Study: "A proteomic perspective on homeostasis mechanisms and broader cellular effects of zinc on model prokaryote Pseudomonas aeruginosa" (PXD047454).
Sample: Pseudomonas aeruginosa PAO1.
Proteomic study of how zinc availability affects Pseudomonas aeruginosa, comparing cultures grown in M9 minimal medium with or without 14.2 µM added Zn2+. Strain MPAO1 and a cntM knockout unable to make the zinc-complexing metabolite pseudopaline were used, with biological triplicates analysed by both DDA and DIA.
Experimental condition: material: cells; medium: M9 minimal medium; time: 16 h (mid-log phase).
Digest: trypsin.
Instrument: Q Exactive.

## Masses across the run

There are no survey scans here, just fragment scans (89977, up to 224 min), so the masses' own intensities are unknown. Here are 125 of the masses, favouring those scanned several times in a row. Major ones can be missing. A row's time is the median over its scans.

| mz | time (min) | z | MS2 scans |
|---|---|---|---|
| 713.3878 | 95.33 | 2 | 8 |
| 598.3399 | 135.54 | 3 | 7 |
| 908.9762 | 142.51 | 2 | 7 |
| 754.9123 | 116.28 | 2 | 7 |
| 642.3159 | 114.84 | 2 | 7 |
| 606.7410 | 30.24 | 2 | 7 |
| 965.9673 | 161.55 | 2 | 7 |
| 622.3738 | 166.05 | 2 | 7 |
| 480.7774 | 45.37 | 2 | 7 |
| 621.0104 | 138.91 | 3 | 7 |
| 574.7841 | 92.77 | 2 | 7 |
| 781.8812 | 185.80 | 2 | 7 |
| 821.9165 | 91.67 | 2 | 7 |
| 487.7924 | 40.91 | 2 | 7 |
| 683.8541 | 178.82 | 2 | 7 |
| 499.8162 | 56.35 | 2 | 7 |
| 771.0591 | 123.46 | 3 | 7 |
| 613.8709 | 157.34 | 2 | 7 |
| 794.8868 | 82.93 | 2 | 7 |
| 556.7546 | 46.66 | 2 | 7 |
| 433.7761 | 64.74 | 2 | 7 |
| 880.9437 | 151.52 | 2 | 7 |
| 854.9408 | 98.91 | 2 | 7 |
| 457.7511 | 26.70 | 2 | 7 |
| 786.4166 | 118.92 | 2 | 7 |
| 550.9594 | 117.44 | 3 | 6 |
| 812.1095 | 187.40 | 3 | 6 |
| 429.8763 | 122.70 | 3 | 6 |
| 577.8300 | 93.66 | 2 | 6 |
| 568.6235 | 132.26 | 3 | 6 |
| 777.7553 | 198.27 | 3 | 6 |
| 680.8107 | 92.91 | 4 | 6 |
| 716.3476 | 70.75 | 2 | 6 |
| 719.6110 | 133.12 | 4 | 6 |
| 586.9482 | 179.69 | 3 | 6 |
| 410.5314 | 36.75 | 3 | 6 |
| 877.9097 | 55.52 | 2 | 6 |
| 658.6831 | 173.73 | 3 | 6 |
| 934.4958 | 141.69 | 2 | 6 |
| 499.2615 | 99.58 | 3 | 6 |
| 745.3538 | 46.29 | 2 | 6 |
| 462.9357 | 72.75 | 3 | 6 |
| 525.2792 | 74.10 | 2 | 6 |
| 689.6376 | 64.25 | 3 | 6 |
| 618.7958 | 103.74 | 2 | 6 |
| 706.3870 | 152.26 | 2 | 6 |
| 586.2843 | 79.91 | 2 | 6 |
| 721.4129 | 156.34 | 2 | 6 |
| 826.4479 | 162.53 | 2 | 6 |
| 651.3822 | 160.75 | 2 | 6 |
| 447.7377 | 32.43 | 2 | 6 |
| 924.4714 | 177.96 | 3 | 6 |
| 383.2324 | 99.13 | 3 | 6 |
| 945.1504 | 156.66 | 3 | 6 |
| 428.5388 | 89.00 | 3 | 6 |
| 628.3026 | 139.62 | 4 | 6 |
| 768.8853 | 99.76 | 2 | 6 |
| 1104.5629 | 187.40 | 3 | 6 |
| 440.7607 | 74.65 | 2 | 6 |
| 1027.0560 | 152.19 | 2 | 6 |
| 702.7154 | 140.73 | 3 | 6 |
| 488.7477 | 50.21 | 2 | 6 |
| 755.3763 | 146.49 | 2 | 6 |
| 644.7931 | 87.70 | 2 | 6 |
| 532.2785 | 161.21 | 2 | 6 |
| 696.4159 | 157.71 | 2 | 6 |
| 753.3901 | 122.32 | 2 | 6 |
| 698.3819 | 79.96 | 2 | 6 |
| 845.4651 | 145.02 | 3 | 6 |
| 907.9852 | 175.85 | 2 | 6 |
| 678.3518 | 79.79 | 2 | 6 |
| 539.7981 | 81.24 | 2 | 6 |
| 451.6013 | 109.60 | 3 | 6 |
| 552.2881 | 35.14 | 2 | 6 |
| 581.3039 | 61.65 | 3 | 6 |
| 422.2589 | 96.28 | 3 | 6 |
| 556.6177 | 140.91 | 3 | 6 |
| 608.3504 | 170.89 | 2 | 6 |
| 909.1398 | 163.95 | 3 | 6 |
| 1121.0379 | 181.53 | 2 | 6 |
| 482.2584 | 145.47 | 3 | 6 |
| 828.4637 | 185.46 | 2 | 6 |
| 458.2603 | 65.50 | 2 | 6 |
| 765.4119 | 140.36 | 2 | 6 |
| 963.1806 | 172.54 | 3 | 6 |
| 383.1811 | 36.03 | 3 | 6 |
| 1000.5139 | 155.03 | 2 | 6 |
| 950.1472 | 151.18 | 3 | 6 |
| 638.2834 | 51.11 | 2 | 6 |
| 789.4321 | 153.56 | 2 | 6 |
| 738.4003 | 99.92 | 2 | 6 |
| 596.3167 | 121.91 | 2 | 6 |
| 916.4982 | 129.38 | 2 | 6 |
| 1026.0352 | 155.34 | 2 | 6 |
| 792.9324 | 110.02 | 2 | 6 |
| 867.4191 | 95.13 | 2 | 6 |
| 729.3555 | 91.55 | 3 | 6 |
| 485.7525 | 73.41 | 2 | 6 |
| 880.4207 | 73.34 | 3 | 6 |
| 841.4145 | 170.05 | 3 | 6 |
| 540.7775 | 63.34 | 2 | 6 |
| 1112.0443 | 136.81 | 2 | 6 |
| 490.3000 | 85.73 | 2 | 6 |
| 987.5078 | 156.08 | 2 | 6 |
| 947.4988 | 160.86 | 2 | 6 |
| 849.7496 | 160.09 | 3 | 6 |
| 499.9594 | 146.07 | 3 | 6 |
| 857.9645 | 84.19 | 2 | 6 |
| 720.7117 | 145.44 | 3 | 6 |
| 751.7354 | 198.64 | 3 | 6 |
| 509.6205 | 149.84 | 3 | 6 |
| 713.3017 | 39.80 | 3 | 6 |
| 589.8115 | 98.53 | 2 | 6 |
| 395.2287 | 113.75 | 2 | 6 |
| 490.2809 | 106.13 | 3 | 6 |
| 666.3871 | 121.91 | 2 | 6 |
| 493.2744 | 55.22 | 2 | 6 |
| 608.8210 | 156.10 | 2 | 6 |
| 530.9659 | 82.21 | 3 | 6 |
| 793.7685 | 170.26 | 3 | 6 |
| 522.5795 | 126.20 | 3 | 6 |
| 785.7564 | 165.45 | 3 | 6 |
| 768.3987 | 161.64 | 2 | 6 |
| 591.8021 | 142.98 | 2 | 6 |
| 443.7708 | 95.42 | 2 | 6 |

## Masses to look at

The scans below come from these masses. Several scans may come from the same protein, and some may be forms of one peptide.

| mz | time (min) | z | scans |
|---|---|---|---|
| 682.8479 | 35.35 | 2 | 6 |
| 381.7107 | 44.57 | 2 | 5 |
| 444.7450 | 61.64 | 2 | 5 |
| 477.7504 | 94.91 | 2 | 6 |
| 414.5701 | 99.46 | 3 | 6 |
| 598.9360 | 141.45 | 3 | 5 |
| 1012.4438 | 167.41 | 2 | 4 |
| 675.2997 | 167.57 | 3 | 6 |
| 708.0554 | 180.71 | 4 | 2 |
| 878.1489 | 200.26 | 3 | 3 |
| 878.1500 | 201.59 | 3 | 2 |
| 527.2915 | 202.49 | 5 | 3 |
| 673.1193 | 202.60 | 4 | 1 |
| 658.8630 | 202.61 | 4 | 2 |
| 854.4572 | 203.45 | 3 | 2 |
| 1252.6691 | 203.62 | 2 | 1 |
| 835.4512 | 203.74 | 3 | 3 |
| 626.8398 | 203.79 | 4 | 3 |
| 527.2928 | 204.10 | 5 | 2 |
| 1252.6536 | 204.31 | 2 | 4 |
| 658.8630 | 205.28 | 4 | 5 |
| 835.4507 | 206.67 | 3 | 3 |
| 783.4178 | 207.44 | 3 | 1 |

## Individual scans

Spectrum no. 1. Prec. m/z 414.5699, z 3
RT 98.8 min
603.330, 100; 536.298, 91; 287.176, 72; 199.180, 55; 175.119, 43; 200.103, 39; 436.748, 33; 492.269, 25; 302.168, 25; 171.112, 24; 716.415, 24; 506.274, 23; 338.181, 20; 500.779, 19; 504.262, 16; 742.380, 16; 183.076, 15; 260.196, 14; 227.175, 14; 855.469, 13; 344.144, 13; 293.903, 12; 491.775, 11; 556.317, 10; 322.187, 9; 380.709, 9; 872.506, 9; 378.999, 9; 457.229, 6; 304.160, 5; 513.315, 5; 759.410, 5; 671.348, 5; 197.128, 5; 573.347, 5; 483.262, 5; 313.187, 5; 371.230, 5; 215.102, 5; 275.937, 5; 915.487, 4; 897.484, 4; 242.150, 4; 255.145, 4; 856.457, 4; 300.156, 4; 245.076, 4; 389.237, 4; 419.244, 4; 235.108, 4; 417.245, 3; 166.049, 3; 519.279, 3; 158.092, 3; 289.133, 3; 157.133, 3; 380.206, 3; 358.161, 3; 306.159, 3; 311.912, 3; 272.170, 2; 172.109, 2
Proposed peptides:
#1 GIAQLADLRER (0.99)
Protein: Succinate dehydrogenase flavoprotein subunit (sdhA, Q9I3D5)
Explained peaks: y(1)-NH3 at 158.09 | b(2) at 171.11 | internal-AQ-CO at 172.11 | y(1) at 175.12 | internal-AQ at 200.10 | b(3) at 242.15 | y(4)^2 at 287.18 | internal-LAD at 300.16 | y(2) at 304.16 | internal-IAQ at 313.19 | y(6)^2 at 380.21 | y(7)^2 at 436.75 | y(8)-H2O^2 at 491.78 | y(8)-NH3^2 at 492.27 | y(8)^2 at 500.78 | y(9)^2 at 536.30 | y(4)-NH3 at 556.32 | y(4) at 573.35 | y(5)-NH3 at 671.35 | y(6)-NH3 at 742.38 | y(6) at 759.41 | y(7)-NH3 at 855.47

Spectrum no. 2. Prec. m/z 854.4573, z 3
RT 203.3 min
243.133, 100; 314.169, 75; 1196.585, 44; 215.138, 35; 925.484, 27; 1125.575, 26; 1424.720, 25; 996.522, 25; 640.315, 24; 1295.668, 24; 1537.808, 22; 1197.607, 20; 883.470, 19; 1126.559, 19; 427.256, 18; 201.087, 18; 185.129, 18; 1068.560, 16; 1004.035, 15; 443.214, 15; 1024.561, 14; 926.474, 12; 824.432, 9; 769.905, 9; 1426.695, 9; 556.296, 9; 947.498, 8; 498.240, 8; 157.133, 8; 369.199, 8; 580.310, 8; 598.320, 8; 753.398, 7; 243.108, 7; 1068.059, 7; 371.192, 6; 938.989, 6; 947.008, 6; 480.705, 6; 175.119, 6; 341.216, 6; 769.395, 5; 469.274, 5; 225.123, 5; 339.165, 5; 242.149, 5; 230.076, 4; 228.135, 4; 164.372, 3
Proposed peptides:
#1 IEALELQNLLEVAEATAIAAEH[Carbamidomethyl]R (0.75)
Protein: Succinate dehydrogenase flavoprotein subunit (sdhA, Q9I3D5), if the peptide is right
Explained peaks: internal-AL-CO at 157.13 | y(1) at 175.12 | internal-AL at 185.13 | internal-EA at 201.09 | a(2) at 215.14 | b(2)-H2O at 225.12 | internal-NL at 228.14 | internal-LQ at 242.15 | internal-QN at 243.11 | b(2) at 243.13 | b(3) at 314.17 | internal-NLL at 341.22 | y(2) at 369.20 | internal-ELQ at 371.19 | b(4) at 427.26 | internal-EALE at 443.21 | internal-LQNL at 469.27 | y(3) at 498.24 | b(5) at 556.30 | y(5) at 640.32 | y(6) at 753.40 | y(14)^2 at 769.40 | y(7) at 824.43 | y(8) at 925.48 | y(17)^2 at 947.01 | y(9) at 996.52 | b(9) at 1024.56 | y(19)^2 at 1068.06 | y(19)^2 iso1 at 1068.56 | y(10) at 1125.58 | y(11) at 1196.59 | y(12) at 1295.67 | y(13) at 1424.72 | y(14) at 1537.81

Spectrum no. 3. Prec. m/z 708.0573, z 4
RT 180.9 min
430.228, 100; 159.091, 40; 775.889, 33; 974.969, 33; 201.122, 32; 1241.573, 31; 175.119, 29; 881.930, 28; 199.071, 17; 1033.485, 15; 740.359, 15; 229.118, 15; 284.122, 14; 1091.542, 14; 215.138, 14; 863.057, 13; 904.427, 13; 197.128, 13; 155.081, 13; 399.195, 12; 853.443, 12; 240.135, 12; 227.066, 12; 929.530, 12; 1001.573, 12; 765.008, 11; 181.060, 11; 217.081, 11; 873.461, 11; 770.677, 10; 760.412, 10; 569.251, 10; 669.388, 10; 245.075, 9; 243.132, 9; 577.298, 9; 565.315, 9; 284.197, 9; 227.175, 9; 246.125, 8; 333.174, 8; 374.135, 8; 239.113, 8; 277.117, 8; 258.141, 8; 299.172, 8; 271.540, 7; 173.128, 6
Proposed peptides:
#1 EDFEERDDENWLC[Carbamidomethyl]HTLYFPGEK (0.90)
Protein: Succinate dehydrogenase flavoprotein subunit (sdhA, Q9I3D5)
Explained peaks: Imm-W at 159.09 | a(2) at 217.08 | b(2)-H2O at 227.07 | b(2) at 245.08 | y(2)-H2O at 258.14 | internal-PGE at 284.12 | y(3) at 333.17 | b(3)-H2O at 374.14 | y(4) at 430.23 | y(5) at 577.30 | y(6) at 740.36 | y(12)^2 at 775.89 | y(7) at 853.44 | y(9) at 1091.54

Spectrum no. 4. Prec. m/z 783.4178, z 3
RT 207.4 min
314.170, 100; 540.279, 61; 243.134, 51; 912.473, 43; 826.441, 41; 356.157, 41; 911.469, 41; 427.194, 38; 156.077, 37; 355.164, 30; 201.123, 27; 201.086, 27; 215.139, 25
Proposed peptides:
#1 IEALELQNLLEVAEATAIAAEH (0.90)
Protein: Succinate dehydrogenase flavoprotein subunit (sdhA, Q9I3D5)
Explained peaks: y(1) at 156.08 | internal-EA at 201.09 | a(2) at 215.14 | b(2) at 243.13 | b(3) at 314.17 | y(3) at 356.16 | y(4) at 427.19 | y(5) at 540.28

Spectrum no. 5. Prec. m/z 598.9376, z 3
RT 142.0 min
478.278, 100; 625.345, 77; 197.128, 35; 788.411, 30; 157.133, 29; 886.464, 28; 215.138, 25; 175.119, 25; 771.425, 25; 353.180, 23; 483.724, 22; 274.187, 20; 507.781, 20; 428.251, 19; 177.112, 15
Proposed peptides:
#1 ELQSC[Carbamidomethyl]M[Oxidation]QNYFGVFR (0.90)
Protein: Succinate dehydrogenase flavoprotein subunit (sdhA, Q9I3D5)
Explained peaks: y(1) at 175.12 | a(2) at 215.14 | b(3)-H2O at 353.18 | y(4) at 478.28 | y(5) at 625.35 | y(6) at 788.41

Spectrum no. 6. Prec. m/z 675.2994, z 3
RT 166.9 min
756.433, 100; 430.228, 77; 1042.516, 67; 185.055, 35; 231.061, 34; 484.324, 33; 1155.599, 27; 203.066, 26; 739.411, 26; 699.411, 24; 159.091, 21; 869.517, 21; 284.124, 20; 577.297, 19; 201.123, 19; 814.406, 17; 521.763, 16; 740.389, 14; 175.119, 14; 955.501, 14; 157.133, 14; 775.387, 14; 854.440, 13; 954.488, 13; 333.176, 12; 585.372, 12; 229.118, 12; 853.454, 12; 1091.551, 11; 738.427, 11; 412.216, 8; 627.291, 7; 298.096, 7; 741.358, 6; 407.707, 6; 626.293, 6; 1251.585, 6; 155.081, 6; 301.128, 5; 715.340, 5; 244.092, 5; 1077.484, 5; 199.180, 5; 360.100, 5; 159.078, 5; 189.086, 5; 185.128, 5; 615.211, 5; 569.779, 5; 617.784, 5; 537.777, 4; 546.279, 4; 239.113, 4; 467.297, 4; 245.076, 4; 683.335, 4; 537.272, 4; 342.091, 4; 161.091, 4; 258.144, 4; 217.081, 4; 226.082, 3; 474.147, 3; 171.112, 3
Against scan 3, this peptide measures about 805.32 Da lighter. The peaks in common include that scan's y(3), y(4), y(5), y(7) and y(9).
Proposed peptides:
#1 DDENWLC[Carbamidomethyl]HTLYFPGEK (0.99)
Protein: Succinate dehydrogenase flavoprotein subunit (sdhA, Q9I3D5)
Explained peaks: Imm-W at 159.09 | a(2) at 203.07 | b(2) at 231.06 | y(2)-H2O at 258.14 | internal-PGE at 284.12 | y(3) at 333.18 | b(3)-H2O at 342.09 | b(3) at 360.10 | y(4)-H2O at 412.22 | y(4) at 430.23 | b(4) at 474.15 | y(9)-H2O^2 at 537.27 | y(9)-H2O^2 iso1 at 537.78 | y(9)^2 at 546.28 | y(5) at 577.30 | y(10)-NH3^2 at 617.78 | y(10)^2 at 626.29 | y(7) at 853.45 | y(8) at 954.49 | y(9) at 1091.55 | y(10) at 1251.59

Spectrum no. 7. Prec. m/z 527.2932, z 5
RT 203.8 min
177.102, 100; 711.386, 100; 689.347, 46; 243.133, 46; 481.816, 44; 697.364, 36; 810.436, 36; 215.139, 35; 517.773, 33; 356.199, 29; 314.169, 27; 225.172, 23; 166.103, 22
Compared with scan 4, this peptide measures about 284.20 Da heavier. Recurring here: that scan's b(2) and b(3). Moved by the same mass: scan 4's y(4) to 711.39 (y(6) here).
Proposed peptides:
#1 IEALELQNLLEVAEATAIAAEHRK (0.60)
Protein: Succinate dehydrogenase flavoprotein subunit (sdhA, Q9I3D5), if the peptide is right
Explained peaks: a(2) at 215.14 | b(2) at 243.13 | b(3) at 314.17 | y(6)^2 at 356.20 | y(6) at 711.39

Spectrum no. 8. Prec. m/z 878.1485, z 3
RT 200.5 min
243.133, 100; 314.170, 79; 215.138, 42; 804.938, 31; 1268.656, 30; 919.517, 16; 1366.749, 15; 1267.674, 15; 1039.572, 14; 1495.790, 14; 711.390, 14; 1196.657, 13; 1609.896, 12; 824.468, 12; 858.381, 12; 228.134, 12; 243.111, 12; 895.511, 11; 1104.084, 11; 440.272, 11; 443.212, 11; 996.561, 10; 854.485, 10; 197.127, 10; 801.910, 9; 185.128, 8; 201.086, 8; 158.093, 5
Against scan 4, the neutral mass is about 284.19 Da heavier. Shared peaks include that scan's b(2) and b(3). Moved by the same mass: that scan's y(1) to 440.27 (y(3) here), y(4) to 711.39 (y(6) here), y(5) to 824.47 (y(7) here).
Proposed peptides:
#1 IEALELQNLLEVAEATAIAAEHRK (0.99)
Protein: Succinate dehydrogenase flavoprotein subunit (sdhA, Q9I3D5)
Explained peaks: internal-AL at 185.13 | internal-EA at 201.09 | a(2) at 215.14 | internal-NL at 228.13 | internal-QN at 243.11 | b(2) at 243.13 | b(3) at 314.17 | y(3) at 440.27 | internal-EALE at 443.21 | y(6) at 711.39 | y(15)^2 at 804.94 | y(7) at 824.47 | y(8) at 895.51 | y(9) at 996.56 | y(11) at 1196.66 | y(12) at 1267.67 | y(13) at 1366.75 | y(14) at 1495.79

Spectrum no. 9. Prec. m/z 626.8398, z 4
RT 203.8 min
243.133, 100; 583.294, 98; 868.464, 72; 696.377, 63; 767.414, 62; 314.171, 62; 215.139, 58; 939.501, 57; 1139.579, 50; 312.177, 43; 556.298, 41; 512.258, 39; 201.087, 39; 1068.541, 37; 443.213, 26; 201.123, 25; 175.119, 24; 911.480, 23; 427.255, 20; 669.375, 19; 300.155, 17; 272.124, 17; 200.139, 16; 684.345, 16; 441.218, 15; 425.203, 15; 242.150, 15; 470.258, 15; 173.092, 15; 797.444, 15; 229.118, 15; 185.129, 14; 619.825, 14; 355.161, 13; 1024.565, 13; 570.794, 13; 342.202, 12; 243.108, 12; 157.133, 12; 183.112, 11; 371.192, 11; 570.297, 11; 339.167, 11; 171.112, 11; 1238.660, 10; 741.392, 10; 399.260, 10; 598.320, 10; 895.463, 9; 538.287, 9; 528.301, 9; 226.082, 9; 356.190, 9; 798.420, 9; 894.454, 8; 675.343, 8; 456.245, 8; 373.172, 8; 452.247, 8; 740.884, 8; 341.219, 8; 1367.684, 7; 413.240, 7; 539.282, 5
Against scan 8, this peptide measures about 128.09 Da lighter. Recurring here: that scan's b(2) and b(3). Moved by the same mass: scan 8's y(3) to 312.18 (y(2) here), y(6) to 583.29 (y(5) here), y(7) to 696.38 (y(6) here), y(8) to 767.41 (y(7) here), y(9) to 868.46 (y(8) here).
Proposed peptides:
#1 IEALELQNLLEVAEATAIAAEHR (0.99)
Protein: Succinate dehydrogenase flavoprotein subunit (sdhA, Q9I3D5)
Explained peaks: internal-AL-CO at 157.13 | internal-VA at 171.11 | internal-AT at 173.09 | y(1) at 175.12 | internal-AL at 185.13 | internal-EA at 201.09 | internal-EV-CO at 201.12 | a(2) at 215.14 | internal-EV at 229.12 | internal-LQ at 242.15 | internal-QN at 243.11 | b(2) at 243.13 | internal-AEA at 272.12 | internal-EVA at 300.16 | y(2) at 312.18 | b(3) at 314.17 | internal-NLL at 341.22 | internal-LEV at 342.20 | internal-LQN at 356.19 | internal-ELQ at 371.19 | internal-AEAT at 373.17 | a(4) at 399.26 | internal-LEVA at 413.24 | b(4) at 427.26 | y(3) at 441.22 | internal-EALE at 443.21 | y(9)^2 at 470.26 | y(4) at 512.26 | a(5) at 528.30 | b(5)-H2O at 538.29 | b(5) at 556.30 | y(11)^2 at 570.30 | y(11)^2 iso1 at 570.79 | y(5) at 583.29 | y(12)^2 at 619.83 | b(6) at 669.38 | y(13)-H2O^2 at 675.34 | y(13)^2 at 684.35 | y(6) at 696.38 | y(14)^2 at 740.88 | y(14)^2 iso1 at 741.39 | y(7) at 767.41 | b(7) at 797.44 | y(8) at 868.46 | b(8)-NH3 at 894.45 | b(8)-NH3 iso1 at 895.46 | b(8) at 911.48 | y(9) at 939.50 | b(9) at 1024.57 | y(10) at 1068.54 | y(11) at 1139.58 | y(12) at 1238.66 | y(13) at 1367.68

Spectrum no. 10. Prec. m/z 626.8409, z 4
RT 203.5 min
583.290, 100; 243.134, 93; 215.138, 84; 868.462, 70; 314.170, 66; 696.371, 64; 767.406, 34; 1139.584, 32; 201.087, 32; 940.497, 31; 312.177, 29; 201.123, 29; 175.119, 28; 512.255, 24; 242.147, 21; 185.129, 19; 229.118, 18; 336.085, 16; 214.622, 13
Same precursor as scan 9 and at about the same time. The peaks in common include scan 9's y(1), y(2), y(4), y(5), y(6), y(7), y(8) and y(11).
Proposed peptides:
#1 IEALELQNLLEVAEATAIAAEHR (0.90)
Protein: Succinate dehydrogenase flavoprotein subunit (sdhA, Q9I3D5)
Explained peaks: y(1) at 175.12 | internal-AL at 185.13 | internal-EA at 201.09 | internal-EV-CO at 201.12 | a(2) at 215.14 | internal-EV at 229.12 | internal-LQ at 242.15 | b(2) at 243.13 | y(2) at 312.18 | b(3) at 314.17 | y(4) at 512.26 | y(5) at 583.29 | y(6) at 696.37 | y(7) at 767.41 | y(8) at 868.46 | y(11) at 1139.58

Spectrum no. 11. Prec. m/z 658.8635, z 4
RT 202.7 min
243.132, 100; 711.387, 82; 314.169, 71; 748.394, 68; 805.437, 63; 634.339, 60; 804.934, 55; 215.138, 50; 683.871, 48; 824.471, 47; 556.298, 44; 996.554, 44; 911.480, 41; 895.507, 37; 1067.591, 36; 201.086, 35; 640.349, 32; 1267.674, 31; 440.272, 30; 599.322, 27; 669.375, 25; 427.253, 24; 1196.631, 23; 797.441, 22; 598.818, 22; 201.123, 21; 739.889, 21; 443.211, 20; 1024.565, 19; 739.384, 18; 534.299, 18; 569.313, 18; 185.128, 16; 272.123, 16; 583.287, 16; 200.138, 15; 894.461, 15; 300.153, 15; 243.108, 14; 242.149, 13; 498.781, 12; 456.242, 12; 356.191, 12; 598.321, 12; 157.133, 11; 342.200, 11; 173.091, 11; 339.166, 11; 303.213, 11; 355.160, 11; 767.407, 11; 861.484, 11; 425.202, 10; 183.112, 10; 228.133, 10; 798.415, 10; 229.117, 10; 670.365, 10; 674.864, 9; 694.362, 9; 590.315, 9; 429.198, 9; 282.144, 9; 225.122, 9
The same neutral mass as scan 8, in a different charge state, but 2 min later. Recurring here: scan 8's y(3), y(6), y(7), y(8), y(9), y(11), y(12) and y(15)^2.
Proposed peptides:
#1 IEALELQNLLEVAEATAIAAEHRK (0.99)
Protein: Succinate dehydrogenase flavoprotein subunit (sdhA, Q9I3D5)
Explained peaks: internal-AL-CO at 157.13 | internal-AT at 173.09 | internal-AL at 185.13 | internal-NL-CO at 200.14 | internal-EA at 201.09 | internal-EV-CO at 201.12 | a(2) at 215.14 | b(2)-H2O at 225.12 | internal-NL at 228.13 | internal-EV at 229.12 | internal-LQ at 242.15 | internal-QN at 243.11 | b(2) at 243.13 | internal-AEA at 272.12 | internal-EVA-H2O at 282.14 | internal-EVA at 300.15 | y(2) at 303.21 | b(3) at 314.17 | internal-LEV at 342.20 | internal-LQN at 356.19 | b(4) at 427.25 | internal-EVAE at 429.20 | y(3) at 440.27 | internal-EALE at 443.21 | y(9)^2 at 498.78 | y(10)^2 at 534.30 | b(5) at 556.30 | y(4) at 569.31 | y(11)^2 at 598.82 | y(11)^2 iso1 at 599.32 | y(12)^2 at 634.34 | y(5) at 640.35 | b(6) at 669.38 | y(13)-H2O^2 at 674.86 | y(13)^2 at 683.87 | y(6)-NH3 at 694.36 | y(6) at 711.39 | y(14)-H2O^2 at 739.38 | y(14)-H2O^2 iso1 at 739.89 | y(14)^2 at 748.39 | b(7) at 797.44 | y(15)^2 at 804.93 | y(15)^2 iso1 at 805.44 | y(7) at 824.47 | y(16)^2 at 861.48 | b(8)-NH3 at 894.46 | y(8) at 895.51 | b(8) at 911.48 | y(9) at 996.55 | b(9) at 1024.57 | y(10) at 1067.59 | y(11) at 1196.63 | y(12) at 1267.67

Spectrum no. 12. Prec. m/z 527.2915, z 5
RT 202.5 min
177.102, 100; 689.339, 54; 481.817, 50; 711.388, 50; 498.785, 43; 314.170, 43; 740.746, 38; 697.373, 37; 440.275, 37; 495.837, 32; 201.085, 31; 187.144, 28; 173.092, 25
Same neutral mass as scan 8, at another charge, but 2 min later. Recurring here: that scan's b(3), y(3) and y(6).
Proposed peptides:
#1 IEALELQNLLEVAEATAIAAEHRK (0.60)
Protein: Succinate dehydrogenase flavoprotein subunit (sdhA, Q9I3D5), if the peptide is right
Explained peaks: b(3) at 314.17 | y(3) at 440.28 | y(9)^2 at 498.79 | y(6) at 711.39

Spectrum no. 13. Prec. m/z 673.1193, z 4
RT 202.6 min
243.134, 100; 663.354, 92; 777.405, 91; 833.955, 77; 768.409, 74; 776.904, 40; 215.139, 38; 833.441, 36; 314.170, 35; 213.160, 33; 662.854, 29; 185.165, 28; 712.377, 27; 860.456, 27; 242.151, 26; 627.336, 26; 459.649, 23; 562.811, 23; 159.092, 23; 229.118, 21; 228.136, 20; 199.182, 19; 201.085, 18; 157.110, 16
Proposed peptides:
#1 IEALELQNLLEVAEATAIAAEH[Carbamidomethyl]RK (0.35)
Protein: Succinate dehydrogenase flavoprotein subunit (sdhA, Q9I3D5), if the peptide is right
Explained peaks: internal-EA at 201.09 | a(2) at 215.14 | internal-NL at 228.14 | internal-EV at 229.12 | internal-LQ at 242.15 | b(2) at 243.13 | b(3) at 314.17 | y(10)^2 at 562.81 | y(11)^2 at 627.34 | y(12)^2 at 662.85 | y(13)^2 at 712.38 | y(6) at 768.41 | y(14)^2 at 776.90 | y(15)^2 at 833.44

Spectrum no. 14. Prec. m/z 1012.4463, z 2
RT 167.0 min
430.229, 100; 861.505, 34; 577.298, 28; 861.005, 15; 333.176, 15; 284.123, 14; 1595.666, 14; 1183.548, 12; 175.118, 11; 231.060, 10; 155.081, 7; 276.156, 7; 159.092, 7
Same neutral mass as scan 6, at another charge and at about the same time. Recurring here: scan 6's b(2), y(3), y(4) and y(5).
Proposed peptides:
#1 DDENWLC[Carbamidomethyl]HTLYFPGEK (0.90)
Protein: Succinate dehydrogenase flavoprotein subunit (sdhA, Q9I3D5)
Explained peaks: internal-PG at 155.08 | Imm-W at 159.09 | b(2) at 231.06 | y(2) at 276.16 | internal-PGE at 284.12 | y(3) at 333.18 | y(4) at 430.23 | y(5) at 577.30

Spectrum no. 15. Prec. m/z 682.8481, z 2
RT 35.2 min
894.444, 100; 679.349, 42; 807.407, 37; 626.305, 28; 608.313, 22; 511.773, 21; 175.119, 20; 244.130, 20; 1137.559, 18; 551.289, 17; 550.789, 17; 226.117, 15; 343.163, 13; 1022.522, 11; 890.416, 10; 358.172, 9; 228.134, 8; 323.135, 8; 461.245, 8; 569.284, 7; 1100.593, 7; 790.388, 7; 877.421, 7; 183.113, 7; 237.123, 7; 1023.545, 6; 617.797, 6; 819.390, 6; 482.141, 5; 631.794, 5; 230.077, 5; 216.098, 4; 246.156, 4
Proposed peptides:
#1 INDKSQAFNTAR (0.99)
Protein: Succinate dehydrogenase flavoprotein subunit (sdhA, Q9I3D5)
Explained peaks: y(1) at 175.12 | internal-SQ at 216.10 | b(2) at 228.13 | internal-ND at 230.08 | internal-DK at 244.13 | y(2) at 246.16 | b(3) at 343.16 | internal-NDK at 358.17 | y(4) at 461.25 | y(9)^2 at 511.77 | y(10)^2 at 569.28 | y(5) at 608.31 | y(11)-NH3^2 at 617.80 | y(11)^2 at 626.31 | y(6) at 679.35 | y(7)-NH3 at 790.39 | y(7) at 807.41 | y(8)-NH3 at 877.42 | y(8) at 894.44 | y(10) at 1137.56

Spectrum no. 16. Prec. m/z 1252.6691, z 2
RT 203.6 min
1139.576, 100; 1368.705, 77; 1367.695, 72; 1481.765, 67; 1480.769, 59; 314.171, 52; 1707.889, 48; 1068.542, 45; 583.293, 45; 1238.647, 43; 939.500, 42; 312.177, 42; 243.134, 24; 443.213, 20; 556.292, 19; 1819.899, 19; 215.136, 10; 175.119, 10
The same neutral mass as scan 9, in a different charge state and at about the same time. The peaks in common include scan 9's y(1), y(2), y(5), y(9), y(10), y(11), y(12) and y(13).
Proposed peptides:
#1 IEALELQNLLEVAEATAIAAEHR (0.99)
Protein: Succinate dehydrogenase flavoprotein subunit (sdhA, Q9I3D5)
Explained peaks: y(1) at 175.12 | a(2) at 215.14 | b(2) at 243.13 | y(2) at 312.18 | b(3) at 314.17 | internal-EALE at 443.21 | b(5) at 556.29 | y(5) at 583.29 | y(9) at 939.50 | y(10) at 1068.54 | y(11) at 1139.58 | y(12) at 1238.65 | y(13) at 1367.70 | y(13) iso1 at 1368.71 | y(14) at 1480.77 | y(14) iso1 at 1481.77 | y(16) at 1707.89

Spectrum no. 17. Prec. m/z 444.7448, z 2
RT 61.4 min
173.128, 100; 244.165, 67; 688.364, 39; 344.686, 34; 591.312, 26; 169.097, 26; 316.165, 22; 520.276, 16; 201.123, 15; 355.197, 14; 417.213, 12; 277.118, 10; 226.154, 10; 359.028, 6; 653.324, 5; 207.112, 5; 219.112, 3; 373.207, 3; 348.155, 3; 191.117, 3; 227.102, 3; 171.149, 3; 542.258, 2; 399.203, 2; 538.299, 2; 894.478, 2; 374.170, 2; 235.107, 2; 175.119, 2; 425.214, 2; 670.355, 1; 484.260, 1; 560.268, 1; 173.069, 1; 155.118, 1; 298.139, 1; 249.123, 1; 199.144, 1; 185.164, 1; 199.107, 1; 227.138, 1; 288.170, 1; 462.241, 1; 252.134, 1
Proposed peptides:
#1 TVPAFEPK (0.99)
Protein: Succinate dehydrogenase flavoprotein subunit (sdhA, Q9I3D5)
Explained peaks: internal-PA at 169.10 | a(2) at 173.13 | internal-AF-CO at 191.12 | internal-EP-CO at 199.11 | b(2) at 201.12 | internal-AF at 219.11 | y(2)-H2O at 226.15 | internal-EP at 227.10 | y(2)-NH3 at 227.14 | y(2) at 244.17 | internal-FE-CO at 249.12 | internal-FE at 277.12 | internal-PAF at 316.17 | y(6)^2 at 344.69 | internal-AFE at 348.16 | y(3)-H2O at 355.20 | y(3) at 373.21 | internal-FEP at 374.17 | y(4) at 520.28 | internal-PAFEP at 542.26 | y(5) at 591.31 | y(6)-H2O at 670.36 | y(6) at 688.36

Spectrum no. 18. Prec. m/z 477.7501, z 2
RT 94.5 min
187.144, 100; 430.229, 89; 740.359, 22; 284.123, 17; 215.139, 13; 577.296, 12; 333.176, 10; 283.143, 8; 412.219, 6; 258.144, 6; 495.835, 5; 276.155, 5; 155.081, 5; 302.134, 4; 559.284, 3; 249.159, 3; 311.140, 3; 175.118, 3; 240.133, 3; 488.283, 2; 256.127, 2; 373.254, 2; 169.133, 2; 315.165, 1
Compared with scan 6, this peptide measures about 1069.39 Da lighter. The peaks in common include scan 6's y(3), y(4) and y(5).
Proposed peptides:
#1 TLYFPGEK (0.99)
Protein: Succinate dehydrogenase flavoprotein subunit (sdhA, Q9I3D5)
Explained peaks: internal-PG at 155.08 | a(2) at 187.14 | b(2) at 215.14 | y(2)-H2O at 258.14 | y(2) at 276.16 | internal-YF-CO at 283.14 | internal-PGE at 284.12 | internal-YF at 311.14 | y(3)-H2O at 315.17 | y(3) at 333.18 | y(4)-H2O at 412.22 | y(4) at 430.23 | y(5)-H2O at 559.28 | y(5) at 577.30 | y(6) at 740.36

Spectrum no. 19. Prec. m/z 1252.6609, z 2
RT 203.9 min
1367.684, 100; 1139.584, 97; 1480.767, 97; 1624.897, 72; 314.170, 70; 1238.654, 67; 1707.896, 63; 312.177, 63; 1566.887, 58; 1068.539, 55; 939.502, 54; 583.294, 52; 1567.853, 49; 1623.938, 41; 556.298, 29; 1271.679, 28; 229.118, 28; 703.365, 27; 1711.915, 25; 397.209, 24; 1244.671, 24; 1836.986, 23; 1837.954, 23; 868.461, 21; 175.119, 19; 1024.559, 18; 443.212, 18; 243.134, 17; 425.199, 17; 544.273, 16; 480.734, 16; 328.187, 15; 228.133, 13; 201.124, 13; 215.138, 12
Same precursor as scan 16 and at about the same time. Shared peaks include that scan's y(5), y(9), y(10), y(11), y(12), y(13), y(14) and y(16).
Proposed peptides:
#1 IEALELQNLLEVAEATAIAAEHR (0.90)
Protein: Succinate dehydrogenase flavoprotein subunit (sdhA, Q9I3D5)
Explained peaks: y(1) at 175.12 | internal-EV-CO at 201.12 | a(2) at 215.14 | internal-NL at 228.13 | internal-EV at 229.12 | b(2) at 243.13 | y(2) at 312.18 | b(3) at 314.17 | internal-EALE at 443.21 | b(5) at 556.30 | y(5) at 583.29 | y(8) at 868.46 | y(9) at 939.50 | b(9) at 1024.56 | y(10) at 1068.54 | y(11) at 1139.58 | y(12) at 1238.65 | y(13) at 1367.68 | y(14) at 1480.77 | y(16) at 1707.90

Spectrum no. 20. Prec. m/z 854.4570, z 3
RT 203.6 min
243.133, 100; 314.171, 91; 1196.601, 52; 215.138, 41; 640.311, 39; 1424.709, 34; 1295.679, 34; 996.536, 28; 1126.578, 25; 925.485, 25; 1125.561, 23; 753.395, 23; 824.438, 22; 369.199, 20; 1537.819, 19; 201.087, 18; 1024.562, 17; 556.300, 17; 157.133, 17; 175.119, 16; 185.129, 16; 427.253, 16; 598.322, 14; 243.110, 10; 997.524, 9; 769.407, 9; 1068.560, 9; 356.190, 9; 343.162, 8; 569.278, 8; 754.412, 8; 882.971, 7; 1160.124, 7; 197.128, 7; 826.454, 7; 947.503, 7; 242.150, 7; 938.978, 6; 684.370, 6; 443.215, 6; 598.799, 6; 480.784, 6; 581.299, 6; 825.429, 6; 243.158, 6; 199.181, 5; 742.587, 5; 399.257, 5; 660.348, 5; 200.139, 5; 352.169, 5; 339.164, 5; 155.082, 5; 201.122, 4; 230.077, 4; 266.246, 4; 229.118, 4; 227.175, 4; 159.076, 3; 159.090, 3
Compared with scan 10, this peptide measures about 57.01 Da heavier. Shared peaks include that scan's b(2), b(3) and y(1). Shifted by that mass: that scan's y(2) to 369.20, y(4) to 569.28, y(5) to 640.31, y(6) to 753.40, y(7) to 824.44.
Proposed peptides:
#1 IEALELQNLLEVAEATAIAAEH[Carbamidomethyl]R (0.90)
Protein: Succinate dehydrogenase flavoprotein subunit (sdhA, Q9I3D5)
Explained peaks: internal-AL-CO at 157.13 | y(1) at 175.12 | internal-AL at 185.13 | internal-LL-CO at 199.18 | internal-EA at 201.09 | internal-EV-CO at 201.12 | a(2) at 215.14 | internal-LL at 227.18 | internal-EV at 229.12 | internal-LQ at 242.15 | internal-QN at 243.11 | b(2) at 243.13 | b(3) at 314.17 | y(2)-NH3 at 352.17 | internal-LQN at 356.19 | y(2) at 369.20 | a(4) at 399.26 | b(4) at 427.25 | internal-EALE at 443.22 | b(5) at 556.30 | y(4) at 569.28 | y(11)^2 at 598.80 | y(5) at 640.31 | y(6) at 753.40 | y(14)^2 at 769.41 | y(7) at 824.44 | y(16)^2 at 882.97 | y(8) at 925.49 | y(9) at 996.54 | b(9) at 1024.56 | y(10) at 1125.56 | y(21)^2 at 1160.12 | y(11) at 1196.60 | y(12) at 1295.68 | y(13) at 1424.71 | y(14) at 1537.82

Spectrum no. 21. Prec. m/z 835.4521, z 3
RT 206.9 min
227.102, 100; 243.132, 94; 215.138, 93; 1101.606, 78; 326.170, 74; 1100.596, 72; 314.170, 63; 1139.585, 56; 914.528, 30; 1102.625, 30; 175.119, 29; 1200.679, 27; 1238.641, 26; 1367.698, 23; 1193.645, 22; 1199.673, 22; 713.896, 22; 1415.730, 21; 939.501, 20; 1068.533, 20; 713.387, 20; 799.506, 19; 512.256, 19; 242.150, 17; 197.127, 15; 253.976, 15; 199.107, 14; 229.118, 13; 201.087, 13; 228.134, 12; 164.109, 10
Same neutral mass as scan 10, at another charge, but 3 min later. The peaks in common include that scan's b(2), b(3), y(1), y(4) and y(11).
Proposed peptides:
#1 IEALELQNLLEVAEATAIAAEHR (0.90)
Protein: Succinate dehydrogenase flavoprotein subunit (sdhA, Q9I3D5)
Explained peaks: y(1) at 175.12 | internal-EA at 201.09 | a(2) at 215.14 | internal-NL at 228.13 | internal-EV at 229.12 | internal-LQ at 242.15 | b(2) at 243.13 | b(3) at 314.17 | y(4) at 512.26 | y(9) at 939.50 | y(10) at 1068.53 | y(11) at 1139.59 | y(12) at 1238.64 | y(13) at 1367.70

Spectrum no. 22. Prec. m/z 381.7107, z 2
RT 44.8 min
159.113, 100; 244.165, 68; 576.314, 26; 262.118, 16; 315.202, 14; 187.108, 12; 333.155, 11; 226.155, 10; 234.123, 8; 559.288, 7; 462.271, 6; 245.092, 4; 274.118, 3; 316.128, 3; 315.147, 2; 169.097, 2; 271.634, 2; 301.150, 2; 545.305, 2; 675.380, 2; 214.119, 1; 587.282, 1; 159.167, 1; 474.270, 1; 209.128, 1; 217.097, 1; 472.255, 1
Proposed peptides:
#1 SVNFAPK (0.99)
Protein: Succinate dehydrogenase flavoprotein subunit (sdhA, Q9I3D5)
Explained peaks: a(2) at 159.11 | b(2)-H2O at 169.10 | b(2) at 187.11 | internal-VN at 214.12 | y(2)-H2O at 226.16 | internal-NF-CO at 234.12 | y(2) at 244.17 | internal-NF at 262.12 | b(3) at 301.15 | y(3) at 315.20 | internal-NFA at 333.16 | y(4) at 462.27 | y(5)-NH3 at 559.29 | y(5) at 576.31 | y(6) at 675.38

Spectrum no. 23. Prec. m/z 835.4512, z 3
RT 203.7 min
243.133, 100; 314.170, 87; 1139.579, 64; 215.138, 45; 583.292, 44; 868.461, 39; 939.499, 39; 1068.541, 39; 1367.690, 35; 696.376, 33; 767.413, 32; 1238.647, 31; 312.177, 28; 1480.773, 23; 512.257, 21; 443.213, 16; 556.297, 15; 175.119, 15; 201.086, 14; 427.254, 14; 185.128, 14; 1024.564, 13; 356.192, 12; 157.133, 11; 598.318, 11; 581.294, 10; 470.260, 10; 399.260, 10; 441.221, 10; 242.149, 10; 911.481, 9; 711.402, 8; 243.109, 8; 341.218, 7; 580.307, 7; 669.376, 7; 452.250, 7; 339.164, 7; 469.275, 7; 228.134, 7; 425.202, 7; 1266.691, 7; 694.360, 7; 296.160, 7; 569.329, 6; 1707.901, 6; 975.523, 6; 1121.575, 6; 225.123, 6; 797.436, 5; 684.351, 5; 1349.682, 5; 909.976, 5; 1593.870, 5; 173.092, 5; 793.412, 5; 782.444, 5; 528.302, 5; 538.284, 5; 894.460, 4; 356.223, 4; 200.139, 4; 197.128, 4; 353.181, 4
The same neutral mass as scan 9, in a different charge state and at about the same time. The peaks in common include scan 9's y(7), y(8), y(9), y(10), y(11), y(12), y(13) and y(13)^2.
Proposed peptides:
#1 IEALELQNLLEVAEATAIAAEHR (0.99)
Protein: Succinate dehydrogenase flavoprotein subunit (sdhA, Q9I3D5)
Explained peaks: internal-AL-CO at 157.13 | internal-AT at 173.09 | y(1) at 175.12 | internal-AL at 185.13 | internal-NL-CO at 200.14 | internal-EA at 201.09 | a(2) at 215.14 | b(2)-H2O at 225.12 | internal-NL at 228.13 | internal-LQ at 242.15 | internal-QN at 243.11 | b(2) at 243.13 | b(3)-H2O at 296.16 | y(2) at 312.18 | b(3) at 314.17 | internal-NLL at 341.22 | internal-LQN at 356.19 | a(4) at 399.26 | b(4) at 427.25 | y(3) at 441.22 | internal-EALE at 443.21 | internal-LQNL at 469.28 | internal-NLLE at 470.26 | y(4) at 512.26 | a(5) at 528.30 | b(5)-H2O at 538.28 | b(5) at 556.30 | y(5) at 583.29 | b(6) at 669.38 | y(13)^2 at 684.35 | y(6) at 696.38 | y(7) at 767.41 | b(7) at 797.44 | y(8) at 868.46 | b(8)-NH3 at 894.46 | y(17)-NH3^2 at 909.98 | b(8) at 911.48 | y(9) at 939.50 | b(9) at 1024.56 | y(10) at 1068.54 | y(11)-H2O at 1121.58 | y(11) at 1139.58 | y(12) at 1238.65 | b(11) at 1266.69 | y(13)-H2O at 1349.68 | y(13) at 1367.69 | y(14) at 1480.77 | y(15) at 1593.87 | y(16) at 1707.90

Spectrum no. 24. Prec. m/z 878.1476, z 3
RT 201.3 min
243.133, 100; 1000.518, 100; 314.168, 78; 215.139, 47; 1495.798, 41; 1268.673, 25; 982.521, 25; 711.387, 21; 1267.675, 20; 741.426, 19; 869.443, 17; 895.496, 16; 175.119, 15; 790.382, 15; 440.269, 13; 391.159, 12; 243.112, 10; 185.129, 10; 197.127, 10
Same precursor as scan 8. Recurring here: that scan's b(2), b(3), y(3), y(6), y(8), y(12) and y(14).
Proposed peptides:
#1 IEALELQNLLEVAEATAIAAEHRK (0.90)
Protein: Succinate dehydrogenase flavoprotein subunit (sdhA, Q9I3D5)
Explained peaks: internal-AL at 185.13 | a(2) at 215.14 | b(2) at 243.13 | b(3) at 314.17 | y(3) at 440.27 | y(6) at 711.39 | y(8) at 895.50 | y(18)^2 at 982.52 | y(12) at 1267.68 | y(12) iso1 at 1268.67 | y(14) at 1495.80

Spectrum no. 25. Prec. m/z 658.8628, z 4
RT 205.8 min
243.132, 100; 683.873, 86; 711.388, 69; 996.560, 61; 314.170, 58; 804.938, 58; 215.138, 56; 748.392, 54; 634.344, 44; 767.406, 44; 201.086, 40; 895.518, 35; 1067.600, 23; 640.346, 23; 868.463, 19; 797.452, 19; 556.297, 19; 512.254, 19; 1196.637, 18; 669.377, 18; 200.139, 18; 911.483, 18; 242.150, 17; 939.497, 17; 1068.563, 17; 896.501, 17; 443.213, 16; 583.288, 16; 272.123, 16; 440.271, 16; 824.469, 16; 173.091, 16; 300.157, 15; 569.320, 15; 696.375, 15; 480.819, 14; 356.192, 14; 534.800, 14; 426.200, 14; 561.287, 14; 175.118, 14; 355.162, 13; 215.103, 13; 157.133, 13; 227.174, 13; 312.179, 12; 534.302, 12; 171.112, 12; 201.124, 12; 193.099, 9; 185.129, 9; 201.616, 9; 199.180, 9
The same neutral mass as scan 24, in a different charge state, but 5 min later. Recurring here: that scan's b(2), b(3), y(3) and y(6).
Proposed peptides:
#1 IEALELQNLLEVAEATAIAAEHRK (0.99)
Protein: Succinate dehydrogenase flavoprotein subunit (sdhA, Q9I3D5)
Explained peaks: internal-AL-CO at 157.13 | internal-VA at 171.11 | internal-AT at 173.09 | internal-AL at 185.13 | internal-LL-CO at 199.18 | internal-EA at 201.09 | a(2) at 215.14 | internal-LL at 227.17 | internal-LQ at 242.15 | b(2) at 243.13 | internal-AEA at 272.12 | internal-EVA at 300.16 | b(3) at 314.17 | y(6)^2 at 356.19 | y(3) at 440.27 | internal-EALE at 443.21 | y(10)^2 at 534.30 | y(10)^2 iso1 at 534.80 | b(5) at 556.30 | y(4) at 569.32 | y(12)^2 at 634.34 | y(5) at 640.35 | b(6) at 669.38 | y(13)^2 at 683.87 | y(6) at 711.39 | y(14)^2 at 748.39 | b(7) at 797.45 | y(15)^2 at 804.94 | y(7) at 824.47 | y(8) at 895.52 | b(8) at 911.48 | y(9) at 996.56 | y(10) at 1067.60 | y(11) at 1196.64

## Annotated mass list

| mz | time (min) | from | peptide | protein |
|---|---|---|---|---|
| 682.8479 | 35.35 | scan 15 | INDKSQAFNTAR | sdhA |
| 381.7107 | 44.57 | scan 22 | SVNFAPK | sdhA |
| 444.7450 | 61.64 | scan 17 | TVPAFEPK | sdhA |
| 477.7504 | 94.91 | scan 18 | TLYFPGEK | sdhA |
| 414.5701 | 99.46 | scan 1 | GIAQLADLRER | sdhA |
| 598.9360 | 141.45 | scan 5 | ELQSC[Carbamidomethyl]M[Oxidation]QNYFGVFR | sdhA |
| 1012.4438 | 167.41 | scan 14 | DDENWLC[Carbamidomethyl]HTLYFPGEK | sdhA |
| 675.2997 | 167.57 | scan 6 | DDENWLC[Carbamidomethyl]HTLYFPGEK | sdhA |
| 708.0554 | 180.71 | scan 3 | EDFEERDDENWLC[Carbamidomethyl]HTLYFPGEK | sdhA |
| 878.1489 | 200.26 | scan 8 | IEALELQNLLEVAEATAIAAEHRK | sdhA |
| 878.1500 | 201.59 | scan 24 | IEALELQNLLEVAEATAIAAEHRK | sdhA |
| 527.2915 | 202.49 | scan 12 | IEALELQNLLEVAEATAIAAEHRK (uncertain) | sdhA, if the peptide is right |
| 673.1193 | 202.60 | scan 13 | IEALELQNLLEVAEATAIAAEH[Carbamidomethyl]RK (only a guess) | sdhA, if the peptide is right |
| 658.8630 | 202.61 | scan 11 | IEALELQNLLEVAEATAIAAEHRK | sdhA |
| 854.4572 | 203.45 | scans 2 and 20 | IEALELQNLLEVAEATAIAAEH[Carbamidomethyl]R | sdhA |
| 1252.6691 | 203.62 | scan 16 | IEALELQNLLEVAEATAIAAEHR | sdhA |
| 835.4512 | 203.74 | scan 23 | IEALELQNLLEVAEATAIAAEHR | sdhA |
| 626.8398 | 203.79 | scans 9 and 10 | IEALELQNLLEVAEATAIAAEHR | sdhA |
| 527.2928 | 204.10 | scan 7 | IEALELQNLLEVAEATAIAAEHRK (uncertain) | sdhA, if the peptide is right |
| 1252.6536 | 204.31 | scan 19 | IEALELQNLLEVAEATAIAAEHR | sdhA |
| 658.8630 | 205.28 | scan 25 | IEALELQNLLEVAEATAIAAEHRK | sdhA |
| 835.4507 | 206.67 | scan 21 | IEALELQNLLEVAEATAIAAEHR | sdhA |
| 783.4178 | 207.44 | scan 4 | IEALELQNLLEVAEATAIAAEH | sdhA |

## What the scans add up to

- Scans 1, 3, 4, 5, 6, 8, 9, 10, 11, 14, 15, 16, 17, 18, 19, 20, 21, 22, 23, 24 and 25: 11 peptides of Succinate dehydrogenase flavoprotein subunit (sdhA, Q9I3D5). These scans cover residues 464-477, 485-495, 501-536, 545-566 and 572-586 of its 590 residues. Scans 2, 7, 12 and 13 may belong here too.